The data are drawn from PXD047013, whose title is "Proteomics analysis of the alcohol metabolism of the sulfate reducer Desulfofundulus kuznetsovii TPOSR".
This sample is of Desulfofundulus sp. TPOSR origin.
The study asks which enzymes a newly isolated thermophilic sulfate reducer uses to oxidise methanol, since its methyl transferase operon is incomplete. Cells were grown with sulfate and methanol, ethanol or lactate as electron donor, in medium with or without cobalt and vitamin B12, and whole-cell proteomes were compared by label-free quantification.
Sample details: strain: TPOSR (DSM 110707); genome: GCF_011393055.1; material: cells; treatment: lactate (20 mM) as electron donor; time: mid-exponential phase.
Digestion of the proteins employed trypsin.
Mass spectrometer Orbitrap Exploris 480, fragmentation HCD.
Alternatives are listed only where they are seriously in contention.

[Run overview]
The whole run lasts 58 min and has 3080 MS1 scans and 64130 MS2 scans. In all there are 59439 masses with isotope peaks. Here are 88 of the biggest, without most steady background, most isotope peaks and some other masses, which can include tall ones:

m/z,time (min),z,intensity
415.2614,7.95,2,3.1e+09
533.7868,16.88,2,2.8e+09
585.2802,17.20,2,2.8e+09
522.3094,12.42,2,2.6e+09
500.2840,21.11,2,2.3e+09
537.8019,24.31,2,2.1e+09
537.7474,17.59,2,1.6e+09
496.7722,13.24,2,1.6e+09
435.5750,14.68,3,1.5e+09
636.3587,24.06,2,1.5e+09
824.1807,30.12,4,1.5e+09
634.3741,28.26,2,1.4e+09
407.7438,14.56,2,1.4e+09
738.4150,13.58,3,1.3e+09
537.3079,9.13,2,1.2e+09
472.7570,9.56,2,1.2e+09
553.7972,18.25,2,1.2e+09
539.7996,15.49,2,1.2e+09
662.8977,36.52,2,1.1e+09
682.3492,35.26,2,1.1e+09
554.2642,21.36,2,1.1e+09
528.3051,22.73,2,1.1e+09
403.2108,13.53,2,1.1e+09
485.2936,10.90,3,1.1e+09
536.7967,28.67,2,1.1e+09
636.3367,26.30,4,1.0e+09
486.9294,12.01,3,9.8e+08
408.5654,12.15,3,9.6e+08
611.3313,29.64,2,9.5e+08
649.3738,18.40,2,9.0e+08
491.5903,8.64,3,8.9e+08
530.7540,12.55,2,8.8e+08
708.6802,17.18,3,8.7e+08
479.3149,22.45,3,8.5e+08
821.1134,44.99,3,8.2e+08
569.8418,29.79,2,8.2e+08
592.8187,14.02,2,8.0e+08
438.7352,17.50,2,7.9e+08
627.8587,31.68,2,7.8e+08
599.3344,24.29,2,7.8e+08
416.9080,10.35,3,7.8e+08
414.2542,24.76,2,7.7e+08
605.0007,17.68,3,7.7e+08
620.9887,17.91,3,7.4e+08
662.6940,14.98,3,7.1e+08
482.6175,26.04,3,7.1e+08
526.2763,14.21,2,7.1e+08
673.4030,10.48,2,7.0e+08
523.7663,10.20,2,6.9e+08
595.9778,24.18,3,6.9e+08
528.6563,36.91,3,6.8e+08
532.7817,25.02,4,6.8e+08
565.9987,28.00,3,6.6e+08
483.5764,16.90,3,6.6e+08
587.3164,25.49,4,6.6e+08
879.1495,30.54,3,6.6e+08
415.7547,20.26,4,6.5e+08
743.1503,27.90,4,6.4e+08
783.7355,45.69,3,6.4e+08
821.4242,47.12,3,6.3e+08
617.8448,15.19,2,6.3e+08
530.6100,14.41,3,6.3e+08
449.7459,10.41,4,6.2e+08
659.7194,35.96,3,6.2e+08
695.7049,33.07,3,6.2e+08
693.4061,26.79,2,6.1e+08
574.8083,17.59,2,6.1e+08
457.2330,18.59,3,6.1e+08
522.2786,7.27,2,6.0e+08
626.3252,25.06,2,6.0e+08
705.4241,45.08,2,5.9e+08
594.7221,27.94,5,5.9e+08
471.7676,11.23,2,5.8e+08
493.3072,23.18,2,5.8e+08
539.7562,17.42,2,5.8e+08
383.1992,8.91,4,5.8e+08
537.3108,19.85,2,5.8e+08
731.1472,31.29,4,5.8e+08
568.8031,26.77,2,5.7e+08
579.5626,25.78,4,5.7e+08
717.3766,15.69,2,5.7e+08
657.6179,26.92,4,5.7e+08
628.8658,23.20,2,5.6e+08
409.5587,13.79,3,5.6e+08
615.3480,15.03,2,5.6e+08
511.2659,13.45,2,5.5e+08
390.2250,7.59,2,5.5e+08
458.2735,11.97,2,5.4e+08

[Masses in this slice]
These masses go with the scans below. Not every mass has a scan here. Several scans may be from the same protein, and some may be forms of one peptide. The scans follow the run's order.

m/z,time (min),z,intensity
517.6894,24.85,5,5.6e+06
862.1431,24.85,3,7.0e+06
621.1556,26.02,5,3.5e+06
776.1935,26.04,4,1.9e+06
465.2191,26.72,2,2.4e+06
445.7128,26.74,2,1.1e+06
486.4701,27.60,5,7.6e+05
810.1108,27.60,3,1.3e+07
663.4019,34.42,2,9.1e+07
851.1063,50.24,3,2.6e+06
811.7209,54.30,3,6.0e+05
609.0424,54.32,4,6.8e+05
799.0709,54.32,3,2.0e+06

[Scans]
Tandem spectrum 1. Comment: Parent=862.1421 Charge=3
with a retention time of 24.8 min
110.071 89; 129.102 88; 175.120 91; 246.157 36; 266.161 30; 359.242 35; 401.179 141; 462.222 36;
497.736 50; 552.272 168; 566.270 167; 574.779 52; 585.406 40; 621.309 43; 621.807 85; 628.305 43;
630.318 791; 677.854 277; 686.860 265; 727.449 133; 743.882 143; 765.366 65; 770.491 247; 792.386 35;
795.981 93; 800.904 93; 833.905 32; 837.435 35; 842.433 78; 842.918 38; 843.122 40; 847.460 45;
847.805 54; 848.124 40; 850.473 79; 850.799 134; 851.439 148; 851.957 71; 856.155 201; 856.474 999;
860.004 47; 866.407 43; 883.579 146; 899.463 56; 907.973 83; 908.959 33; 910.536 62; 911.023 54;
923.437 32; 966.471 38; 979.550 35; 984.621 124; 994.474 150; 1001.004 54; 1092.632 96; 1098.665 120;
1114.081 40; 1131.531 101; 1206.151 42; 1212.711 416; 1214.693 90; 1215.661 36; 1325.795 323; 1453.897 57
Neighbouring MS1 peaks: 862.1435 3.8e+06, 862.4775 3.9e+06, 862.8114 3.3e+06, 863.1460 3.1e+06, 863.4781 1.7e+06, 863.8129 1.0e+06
Potential peptides:
1. REDLNHTGAHKINNTIGQILLAR	99%
Protein: Tryptophan synthase beta chain (trpB, A0A1M6HGP1, Desulfofundulus thermosubterraneus)
Annotation: 110.071 is H immonium; 175.120 is y1; 246.157 is y2; 266.161 is int. HK; 359.242 is y3; 401.179 is b3; 462.222 is b8²⁺; 497.736 is b9²⁺; 566.270 is b10²⁺; 585.406 is y5; 621.309 is b11-H2O²⁺; 621.807 is b11-NH3²⁺; 628.305 is b5; 630.318 is b11²⁺; 677.854 is b12-H2O²⁺; 686.860 is b12²⁺; 727.449 is y13²⁺; 743.882 is b13²⁺; 765.366 is b6; 770.491 is y7; 792.386 is b14-NH3²⁺; 795.981 is y14²⁺; 800.904 is b14²⁺; 842.918 is b15-NH3²⁺; 856.474 is precursor-NH3³⁺; 860.004 is y16²⁺; 866.407 is b7; 883.579 is y8; 899.463 is b16-NH3²⁺; 907.973 is b16²⁺; 910.536 is y17²⁺; 923.437 is b8; 984.621 is y9; 994.474 is b9; 1092.632 is y20²⁺; 1098.665 is y10; 1131.531 is b10; 1206.151 is y22-NH3²⁺; 1212.711 is y11; 1325.795 is y12; 1453.897 is y13

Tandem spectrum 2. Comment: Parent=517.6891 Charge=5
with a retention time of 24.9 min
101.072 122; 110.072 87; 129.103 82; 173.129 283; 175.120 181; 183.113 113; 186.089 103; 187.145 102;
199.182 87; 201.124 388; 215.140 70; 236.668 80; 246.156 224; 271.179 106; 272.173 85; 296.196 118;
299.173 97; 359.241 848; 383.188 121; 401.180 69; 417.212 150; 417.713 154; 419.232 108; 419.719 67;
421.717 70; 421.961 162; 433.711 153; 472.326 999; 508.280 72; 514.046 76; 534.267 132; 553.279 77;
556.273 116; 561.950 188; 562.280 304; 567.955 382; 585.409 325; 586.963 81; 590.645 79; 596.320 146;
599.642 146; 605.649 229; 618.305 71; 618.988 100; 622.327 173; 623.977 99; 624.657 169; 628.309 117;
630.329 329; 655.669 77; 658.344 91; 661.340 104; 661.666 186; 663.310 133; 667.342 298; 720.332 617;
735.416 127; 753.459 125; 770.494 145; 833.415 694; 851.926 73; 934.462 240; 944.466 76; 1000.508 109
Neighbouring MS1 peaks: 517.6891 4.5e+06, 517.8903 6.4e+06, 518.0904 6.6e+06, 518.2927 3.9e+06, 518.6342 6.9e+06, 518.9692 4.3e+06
The same neutral mass as scan 1, at another charge and at about the same time. Shared peaks include scan 1's b3, b5, y1, y2, y3, y5 and y7.
Potential peptides:
1. REDLNHTGAHKINNTIGQILLAR	99%
Protein: Tryptophan synthase beta chain (trpB, A0A1M6HGP1, Desulfofundulus thermosubterraneus)
Annotation: 101.072 is Q immonium; 110.072 is H immonium; 175.120 is y1; 186.089 is int. GQ; 187.145 is int. TI-CO; 215.140 is int. TI; 236.668 is y4²⁺; 246.156 is y2; 299.173 is int. IGQ; 359.241 is y3; 383.188 is b6²⁺; 401.180 is b3; 433.711 is b7²⁺; 472.326 is y4; 534.267 is b14³⁺; 567.955 is b15³⁺; 585.409 is y5; 605.649 is b16³⁺; 624.657 is b17³⁺; 628.309 is b5; 667.342 is b18³⁺; 753.459 is y7-NH3; 770.494 is y7; 1000.508 is b18²⁺
Probably co-isolated: VTLGEDFPR (2+, m/z 517.27): 201.124 is b2; 272.173 is y2; 663.310 is y5; 720.332 is y6; 833.415 is y7; 934.462 is y8

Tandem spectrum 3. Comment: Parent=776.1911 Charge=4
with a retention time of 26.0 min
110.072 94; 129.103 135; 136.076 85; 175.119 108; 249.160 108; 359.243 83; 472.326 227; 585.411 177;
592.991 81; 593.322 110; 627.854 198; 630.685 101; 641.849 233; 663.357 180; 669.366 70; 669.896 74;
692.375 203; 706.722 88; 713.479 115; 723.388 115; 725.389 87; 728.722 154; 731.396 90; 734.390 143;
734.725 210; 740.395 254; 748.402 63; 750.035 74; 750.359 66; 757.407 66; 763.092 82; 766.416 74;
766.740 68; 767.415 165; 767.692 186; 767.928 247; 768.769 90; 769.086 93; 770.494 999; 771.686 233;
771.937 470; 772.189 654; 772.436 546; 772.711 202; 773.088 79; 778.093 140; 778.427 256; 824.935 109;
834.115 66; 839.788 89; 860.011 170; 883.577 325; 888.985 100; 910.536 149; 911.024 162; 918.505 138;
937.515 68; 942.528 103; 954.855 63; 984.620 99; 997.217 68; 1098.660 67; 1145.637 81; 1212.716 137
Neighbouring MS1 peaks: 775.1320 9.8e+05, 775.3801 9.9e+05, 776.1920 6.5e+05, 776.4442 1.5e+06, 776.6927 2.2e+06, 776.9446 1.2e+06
Against scan 2, this peptide measures about 517.33 Da heavier. The peaks in common include scan 2's y1, y3, y4, y5 and y7. Shifted by that mass, divided by the ion's charge: scan 2's b3 to 918.505 (b7 here), b5 to 1145.637 (b9 here), b6²⁺ to 641.849 (b10²⁺ here), b7²⁺ to 692.375 (b11²⁺ here), b14³⁺ to 706.722 (b18³⁺ here).
Potential peptides:
1. IYLKREDLNHTGAHKINNTIGQILLAR	99%
Protein: Tryptophan synthase beta chain (trpB, A0A1M6HGP1, Desulfofundulus thermosubterraneus)
Annotation: 110.072 is H immonium; 136.076 is Y immonium; 175.119 is y1; 249.160 is a2; 359.243 is y3; 472.326 is y4; 585.411 is y5; 592.991 is b15³⁺; 593.322 is b15³⁺ iso1; 630.685 is b16³⁺; 641.849 is b10²⁺; 692.375 is b11²⁺; 706.722 is b18³⁺; 713.479 is y6; 740.395 is b19³⁺; 770.494 is y7; 771.686 is precursor-H2O⁴⁺; 771.937 is precursor-NH3⁴⁺; 772.189 is precursor-NH3⁴⁺ iso1; 772.436 is precursor-NH3⁴⁺ iso2; 778.093 is b20³⁺; 778.427 is b20³⁺ iso1; 824.935 is b14²⁺; 839.788 is b22³⁺; 860.011 is y16²⁺; 883.577 is y8; 888.985 is b15²⁺; 910.536 is y17²⁺; 918.505 is b7; 942.528 is y25³⁺; 984.620 is y9; 1098.660 is y10; 1145.637 is b9; 1212.716 is y11

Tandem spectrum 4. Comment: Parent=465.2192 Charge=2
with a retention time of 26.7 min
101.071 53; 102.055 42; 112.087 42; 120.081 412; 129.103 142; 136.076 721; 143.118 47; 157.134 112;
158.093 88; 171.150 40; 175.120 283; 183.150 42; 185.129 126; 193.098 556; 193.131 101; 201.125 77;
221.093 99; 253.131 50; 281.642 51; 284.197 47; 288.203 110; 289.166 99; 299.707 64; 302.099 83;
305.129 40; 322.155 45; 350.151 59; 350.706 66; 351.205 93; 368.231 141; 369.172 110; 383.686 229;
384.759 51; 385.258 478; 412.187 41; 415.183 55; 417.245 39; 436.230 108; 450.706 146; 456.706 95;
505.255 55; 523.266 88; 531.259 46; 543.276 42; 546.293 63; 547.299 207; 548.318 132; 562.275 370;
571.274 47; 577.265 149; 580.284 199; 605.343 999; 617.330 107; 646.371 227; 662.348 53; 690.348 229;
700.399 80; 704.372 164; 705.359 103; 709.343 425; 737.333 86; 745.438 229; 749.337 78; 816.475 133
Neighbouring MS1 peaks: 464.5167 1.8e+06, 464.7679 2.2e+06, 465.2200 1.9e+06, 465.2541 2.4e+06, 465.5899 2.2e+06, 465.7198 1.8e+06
Potential peptides: none found

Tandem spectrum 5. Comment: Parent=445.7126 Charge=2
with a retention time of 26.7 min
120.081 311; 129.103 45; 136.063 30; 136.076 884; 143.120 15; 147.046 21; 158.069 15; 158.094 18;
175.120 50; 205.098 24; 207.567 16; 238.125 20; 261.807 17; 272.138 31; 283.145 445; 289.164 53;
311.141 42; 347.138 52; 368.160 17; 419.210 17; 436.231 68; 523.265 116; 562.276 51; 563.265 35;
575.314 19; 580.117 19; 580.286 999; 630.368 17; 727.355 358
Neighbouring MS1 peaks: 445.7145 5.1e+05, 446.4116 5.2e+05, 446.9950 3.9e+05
Potential peptides:
1. YFGSFGGR	99%
Protein: Tryptophan synthase beta chain (trpB, A0A1M6HGP1, Desulfofundulus thermosubterraneus)
Annotation: 120.081 is F immonium; 136.076 is Y immonium; 158.094 is y1-NH3; 175.120 is y1; 205.098 is int. FG; 272.138 is y3-NH3; 283.145 is a2; 289.164 is y3; 311.141 is b2; 368.160 is b3; 419.210 is y4-NH3; 436.231 is y4; 523.265 is y5; 562.276 is y6-H2O; 563.265 is y6-NH3; 580.286 is y6; 727.355 is y7

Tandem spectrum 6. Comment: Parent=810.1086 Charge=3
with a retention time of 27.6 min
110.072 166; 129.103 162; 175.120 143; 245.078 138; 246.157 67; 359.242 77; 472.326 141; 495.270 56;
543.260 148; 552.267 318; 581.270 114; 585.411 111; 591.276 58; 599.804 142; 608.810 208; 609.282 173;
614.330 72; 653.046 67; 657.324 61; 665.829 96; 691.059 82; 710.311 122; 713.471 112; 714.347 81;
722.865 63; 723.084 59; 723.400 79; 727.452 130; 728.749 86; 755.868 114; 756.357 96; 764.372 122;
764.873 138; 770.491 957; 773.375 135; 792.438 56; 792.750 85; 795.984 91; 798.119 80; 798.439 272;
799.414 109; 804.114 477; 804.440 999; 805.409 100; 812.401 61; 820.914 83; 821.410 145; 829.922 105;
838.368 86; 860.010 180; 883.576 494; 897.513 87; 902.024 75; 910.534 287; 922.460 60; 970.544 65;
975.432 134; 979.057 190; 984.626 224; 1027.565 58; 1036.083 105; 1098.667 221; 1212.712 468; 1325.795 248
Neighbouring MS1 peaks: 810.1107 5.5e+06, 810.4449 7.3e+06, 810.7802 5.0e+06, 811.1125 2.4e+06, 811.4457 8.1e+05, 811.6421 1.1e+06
Against scan 1, this peptide measures about 156.10 Da lighter. Recurring here: that scan's y9, y10, y11, y12, y13²⁺, y14²⁺, y16²⁺ and y17²⁺. Moved by the same mass, divided by the ion's charge: scan 1's b3 to 245.078 (b2 here), b7 to 710.311 (b6 here), b9 to 838.368 (b8 here), b10 to 975.432 (b9 here), b11²⁺ to 552.267 (b10²⁺ here).
Potential peptides:
1. EDLNHTGAHKINNTIGQILLAR	99%
Protein: Tryptophan synthase beta chain (trpB, A0A1M6HGP1, Desulfofundulus thermosubterraneus)
Annotation: 110.072 is H immonium; 175.120 is y1; 245.078 is b2; 246.157 is y2; 359.242 is y3; 472.326 is y4; 543.260 is b10-H2O²⁺; 552.267 is b10²⁺; 585.411 is y5; 599.804 is b11-H2O²⁺; 608.810 is b11²⁺; 657.324 is b12-NH3²⁺; 665.829 is b12²⁺; 691.059 is y19³⁺; 710.311 is b6; 713.471 is y6; 714.347 is b13-NH3²⁺; 727.452 is y13²⁺; 728.749 is y20³⁺; 764.372 is b14-H2O²⁺; 764.873 is b14-H2O²⁺ iso1; 770.491 is y7; 773.375 is b14²⁺; 795.984 is y14²⁺; 804.114 is precursor-H2O³⁺; 804.440 is precursor-NH3³⁺; 820.914 is b15-H2O²⁺; 821.410 is b15-NH3²⁺; 829.922 is b15²⁺; 838.368 is b8; 860.010 is y16²⁺; 883.576 is y8; 902.024 is y17-NH3²⁺; 910.534 is y17²⁺; 922.460 is b17²⁺; 970.544 is y18-NH3²⁺; 975.432 is b9; 979.057 is y18²⁺; 984.626 is y9; 1027.565 is y19-NH3²⁺; 1036.083 is y19²⁺; 1098.667 is y10; 1212.712 is y11; 1325.795 is y12

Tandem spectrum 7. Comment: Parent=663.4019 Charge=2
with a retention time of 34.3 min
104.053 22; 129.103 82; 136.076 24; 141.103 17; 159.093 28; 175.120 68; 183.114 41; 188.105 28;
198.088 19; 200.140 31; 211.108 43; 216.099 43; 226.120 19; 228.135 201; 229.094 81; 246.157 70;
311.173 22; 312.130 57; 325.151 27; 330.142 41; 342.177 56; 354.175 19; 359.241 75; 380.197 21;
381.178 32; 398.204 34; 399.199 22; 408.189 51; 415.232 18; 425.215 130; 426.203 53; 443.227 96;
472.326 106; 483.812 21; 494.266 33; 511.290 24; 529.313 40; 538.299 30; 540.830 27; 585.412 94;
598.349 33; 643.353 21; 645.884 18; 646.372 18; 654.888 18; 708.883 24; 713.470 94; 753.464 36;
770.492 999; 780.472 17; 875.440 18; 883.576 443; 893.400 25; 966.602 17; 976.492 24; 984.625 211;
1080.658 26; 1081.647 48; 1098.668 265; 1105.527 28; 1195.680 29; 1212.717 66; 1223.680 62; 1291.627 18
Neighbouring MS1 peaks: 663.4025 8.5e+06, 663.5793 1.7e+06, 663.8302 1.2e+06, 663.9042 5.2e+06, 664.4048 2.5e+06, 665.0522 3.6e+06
Relative to scan 6, the neutral mass is about 1102.51 Da lighter. The peaks in common include scan 6's y4, y5, y6, y7, y8, y9, y10 and y11.
Potential peptides:
1. INNTIGQILLAR	99%
Protein: Tryptophan synthase beta chain (trpB, A0A1M6HGP1, Desulfofundulus thermosubterraneus)
Annotation: 175.120 is y1; 188.105 is int. NT-CO; 198.088 is int. NT-H2O; 200.140 is a2; 211.108 is b2-NH3; 216.099 is int. NT; 228.135 is b2; 229.094 is int. NN; 246.157 is y2; 312.130 is int. NNT-H2O; 325.151 is b3-NH3; 330.142 is int. NNT; 342.177 is b3; 359.241 is y3; 415.232 is a4; 425.215 is b4-H2O; 426.203 is b4-NH3; 443.227 is b4; 472.326 is y4; 483.812 is y9-H2O²⁺; 538.299 is b5-H2O; 540.830 is y10-H2O²⁺; 585.412 is y5; 598.349 is y11-NH3²⁺; 654.888 is precursor-NH3²⁺; 713.470 is y6; 753.464 is y7-NH3; 770.492 is y7; 883.576 is y8; 984.625 is y9; 1081.647 is y10-NH3; 1098.668 is y10; 1195.680 is y11-NH3; 1212.717 is y11
Probably co-isolated: YKGLGEMNPQQLWETTMNPEKR (4+, m/z 663.33): 529.313 is y4; 643.353 is y5; 875.440 is y7; 976.492 is y8

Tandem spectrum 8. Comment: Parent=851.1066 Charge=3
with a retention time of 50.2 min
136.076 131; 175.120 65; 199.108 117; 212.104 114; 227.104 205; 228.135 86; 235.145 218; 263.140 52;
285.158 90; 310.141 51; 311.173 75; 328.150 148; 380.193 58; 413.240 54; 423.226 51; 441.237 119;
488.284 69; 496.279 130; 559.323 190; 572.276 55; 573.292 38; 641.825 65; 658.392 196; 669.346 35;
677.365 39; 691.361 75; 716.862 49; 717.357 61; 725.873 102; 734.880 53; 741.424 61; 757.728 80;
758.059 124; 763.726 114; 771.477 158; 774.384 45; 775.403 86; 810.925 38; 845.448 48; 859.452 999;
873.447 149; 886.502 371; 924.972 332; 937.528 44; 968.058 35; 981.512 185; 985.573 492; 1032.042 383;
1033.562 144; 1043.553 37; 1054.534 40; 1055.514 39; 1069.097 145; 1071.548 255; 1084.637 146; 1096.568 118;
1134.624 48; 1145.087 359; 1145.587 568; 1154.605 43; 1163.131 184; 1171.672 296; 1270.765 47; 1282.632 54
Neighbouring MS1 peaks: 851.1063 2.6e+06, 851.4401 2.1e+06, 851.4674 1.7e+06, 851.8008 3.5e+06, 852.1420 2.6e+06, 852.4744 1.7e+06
Potential peptides:
1. YVPETLMPALEELTAAYQEARR	90%
Protein: Tryptophan synthase beta chain (trpB, A0A1M6HGP1, Desulfofundulus thermosubterraneus)
Annotation: 136.076 is Y immonium; 175.120 is y1; 235.145 is a2; 263.140 is b2; 310.141 is int. PET-H2O; 328.150 is int. PET; 441.237 is int. PETL; 572.276 is b5-H2O; 763.726 is y20³⁺; 775.403 is y13²⁺; 810.925 is y14²⁺; 859.452 is y15²⁺; 924.972 is y16²⁺; 981.512 is y17²⁺; 1032.042 is y18²⁺; 1096.568 is y19²⁺; 1145.087 is y20²⁺; 1145.587 is y20²⁺ iso1

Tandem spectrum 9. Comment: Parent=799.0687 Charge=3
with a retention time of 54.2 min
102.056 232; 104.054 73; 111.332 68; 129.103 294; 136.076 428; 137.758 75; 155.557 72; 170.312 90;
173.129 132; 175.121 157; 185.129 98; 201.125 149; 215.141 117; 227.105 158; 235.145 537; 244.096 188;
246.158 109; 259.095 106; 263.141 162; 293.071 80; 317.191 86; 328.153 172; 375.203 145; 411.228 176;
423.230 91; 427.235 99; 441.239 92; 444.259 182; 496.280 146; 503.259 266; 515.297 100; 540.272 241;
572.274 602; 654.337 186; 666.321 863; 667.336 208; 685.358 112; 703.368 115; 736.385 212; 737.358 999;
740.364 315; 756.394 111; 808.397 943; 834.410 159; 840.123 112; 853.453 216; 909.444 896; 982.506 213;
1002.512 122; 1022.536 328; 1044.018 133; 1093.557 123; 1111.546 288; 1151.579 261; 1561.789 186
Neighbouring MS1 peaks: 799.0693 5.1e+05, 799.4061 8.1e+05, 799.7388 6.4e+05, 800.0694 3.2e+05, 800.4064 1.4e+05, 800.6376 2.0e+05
Potential peptides:
1. YVPETLMPALEELTAAYQEAR	99%
Protein: Tryptophan synthase beta chain (trpB, A0A1M6HGP1, Desulfofundulus thermosubterraneus)
Annotation: 102.056 is E immonium; 104.054 is M immonium; 136.076 is Y immonium; 175.121 is y1; 185.129 is int. AL; 215.141 is int. TL; 227.105 is int. PE; 235.145 is a2; 246.158 is y2; 259.095 is int. EE; 263.141 is b2; 328.153 is int. PET; 375.203 is y3; 411.228 is int. PALE; 441.239 is int. PETL; 503.259 is y4; 540.272 is int. PALEE; 572.274 is b5-H2O; 666.321 is y5; 685.358 is b6-H2O; 703.368 is b6; 737.358 is y6; 808.397 is y7; 834.410 is b7; 909.444 is y8; 1002.512 is b9; 1022.536 is y9; 1151.579 is y10; 1561.789 is y14

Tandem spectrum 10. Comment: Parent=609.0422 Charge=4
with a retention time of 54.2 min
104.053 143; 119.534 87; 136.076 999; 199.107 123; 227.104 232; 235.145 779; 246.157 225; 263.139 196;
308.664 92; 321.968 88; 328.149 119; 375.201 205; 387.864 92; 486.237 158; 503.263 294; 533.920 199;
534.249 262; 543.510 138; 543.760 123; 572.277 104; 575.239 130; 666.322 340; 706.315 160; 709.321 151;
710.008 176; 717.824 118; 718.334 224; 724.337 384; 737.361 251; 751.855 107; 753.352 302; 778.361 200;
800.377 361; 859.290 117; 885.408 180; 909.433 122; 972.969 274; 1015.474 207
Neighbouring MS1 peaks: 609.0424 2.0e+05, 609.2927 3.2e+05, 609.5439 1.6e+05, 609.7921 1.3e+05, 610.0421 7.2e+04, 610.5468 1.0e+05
Compared with scan 9, this peptide measures about 37.96 Da heavier. The peaks in common include scan 9's b2, y2, y3, y4, y5, y6 and y8.
Potential peptides:
1. YVPETLMPALEELTAAYQEAR + a calcium ion in place of two protons (+37.947 Da) (site open)	90%
Protein: Tryptophan synthase beta chain (trpB, A0A1M6HGP1, Desulfofundulus thermosubterraneus)
Annotation: 104.053 is M immonium; 136.076 is Y immonium; 199.107 is int. PE-CO; 227.104 is int. PE; 235.145 is a2; 246.157 is y2; 263.139 is b2; 328.149 is int. PET; 375.201 is y3; 486.237 is y4-NH3; 503.263 is y4; 543.510 is y19⁴⁺; 543.760 is y19⁴⁺ iso1; 572.277 is b5-H2O; 666.322 is y5; 737.361 is y6; 751.855 is y13²⁺; 800.377 is y14²⁺; 909.433 is y8; 972.969 is y17²⁺

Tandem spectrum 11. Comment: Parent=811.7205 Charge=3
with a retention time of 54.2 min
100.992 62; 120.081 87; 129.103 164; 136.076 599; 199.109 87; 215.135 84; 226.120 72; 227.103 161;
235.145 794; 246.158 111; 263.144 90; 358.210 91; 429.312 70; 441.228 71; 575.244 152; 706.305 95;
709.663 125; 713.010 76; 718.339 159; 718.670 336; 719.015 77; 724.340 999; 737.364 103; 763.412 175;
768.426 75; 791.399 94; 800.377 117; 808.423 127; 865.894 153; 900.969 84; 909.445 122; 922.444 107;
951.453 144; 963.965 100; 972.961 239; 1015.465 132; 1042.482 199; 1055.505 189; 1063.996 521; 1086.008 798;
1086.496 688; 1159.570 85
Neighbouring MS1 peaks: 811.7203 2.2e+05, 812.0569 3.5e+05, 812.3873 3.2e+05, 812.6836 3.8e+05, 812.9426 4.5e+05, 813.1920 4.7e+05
Potential peptides:
1. YVPETLMPALEELTAAYQEAR and a calcium ion in place of two protons (+37.947 Da), position not fixed by the fragments	40%
Protein: Tryptophan synthase beta chain (trpB, A0A1M6HGP1, Desulfofundulus thermosubterraneus), if the peptide is right
Annotation: 136.076 is Y immonium; 235.145 is a2; 246.158 is y2; 263.144 is b2; 724.340 is y19³⁺; 737.364 is y6; 800.377 is y14²⁺; 865.894 is y15²⁺; 909.445 is y8; 922.444 is y16²⁺; 963.965 is y17-H2O²⁺; 972.961 is y17²⁺; 1086.008 is y19²⁺

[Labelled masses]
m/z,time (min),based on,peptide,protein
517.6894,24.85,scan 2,REDLNHTGAHKINNTIGQILLAR,trpB
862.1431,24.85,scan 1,REDLNHTGAHKINNTIGQILLAR,trpB
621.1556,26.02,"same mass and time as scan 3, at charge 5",IYLKREDLNHTGAHKINNTIGQILLAR,trpB
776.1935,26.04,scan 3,IYLKREDLNHTGAHKINNTIGQILLAR,trpB
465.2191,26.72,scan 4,no label,-
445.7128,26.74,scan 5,YFGSFGGR,trpB
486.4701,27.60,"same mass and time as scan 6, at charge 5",EDLNHTGAHKINNTIGQILLAR,trpB
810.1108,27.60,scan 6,EDLNHTGAHKINNTIGQILLAR,trpB
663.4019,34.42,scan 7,INNTIGQILLAR,trpB
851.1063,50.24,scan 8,YVPETLMPALEELTAAYQEARR,trpB
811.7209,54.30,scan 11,YVPETLMPALEELTAAYQEAR with a calcium ion in place of two protons (+37.947 Da); the site is not settled (only a guess),"trpB, if the peptide is right"
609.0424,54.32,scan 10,YVPETLMPALEELTAAYQEAR + a calcium ion in place of two protons (+37.947 Da) (site open),trpB
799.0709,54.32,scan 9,YVPETLMPALEELTAAYQEAR,trpB

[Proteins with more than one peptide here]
- Scans 1, 2, 3, 5, 6, 7, 8, 9 and 10: 7 peptides of Tryptophan synthase beta chain (trpB, A0A1M6HGP1, Desulfofundulus thermosubterraneus). These scans cover residues 9-38 and 75-101 of its 396 residues. Scan 11 may belong here too.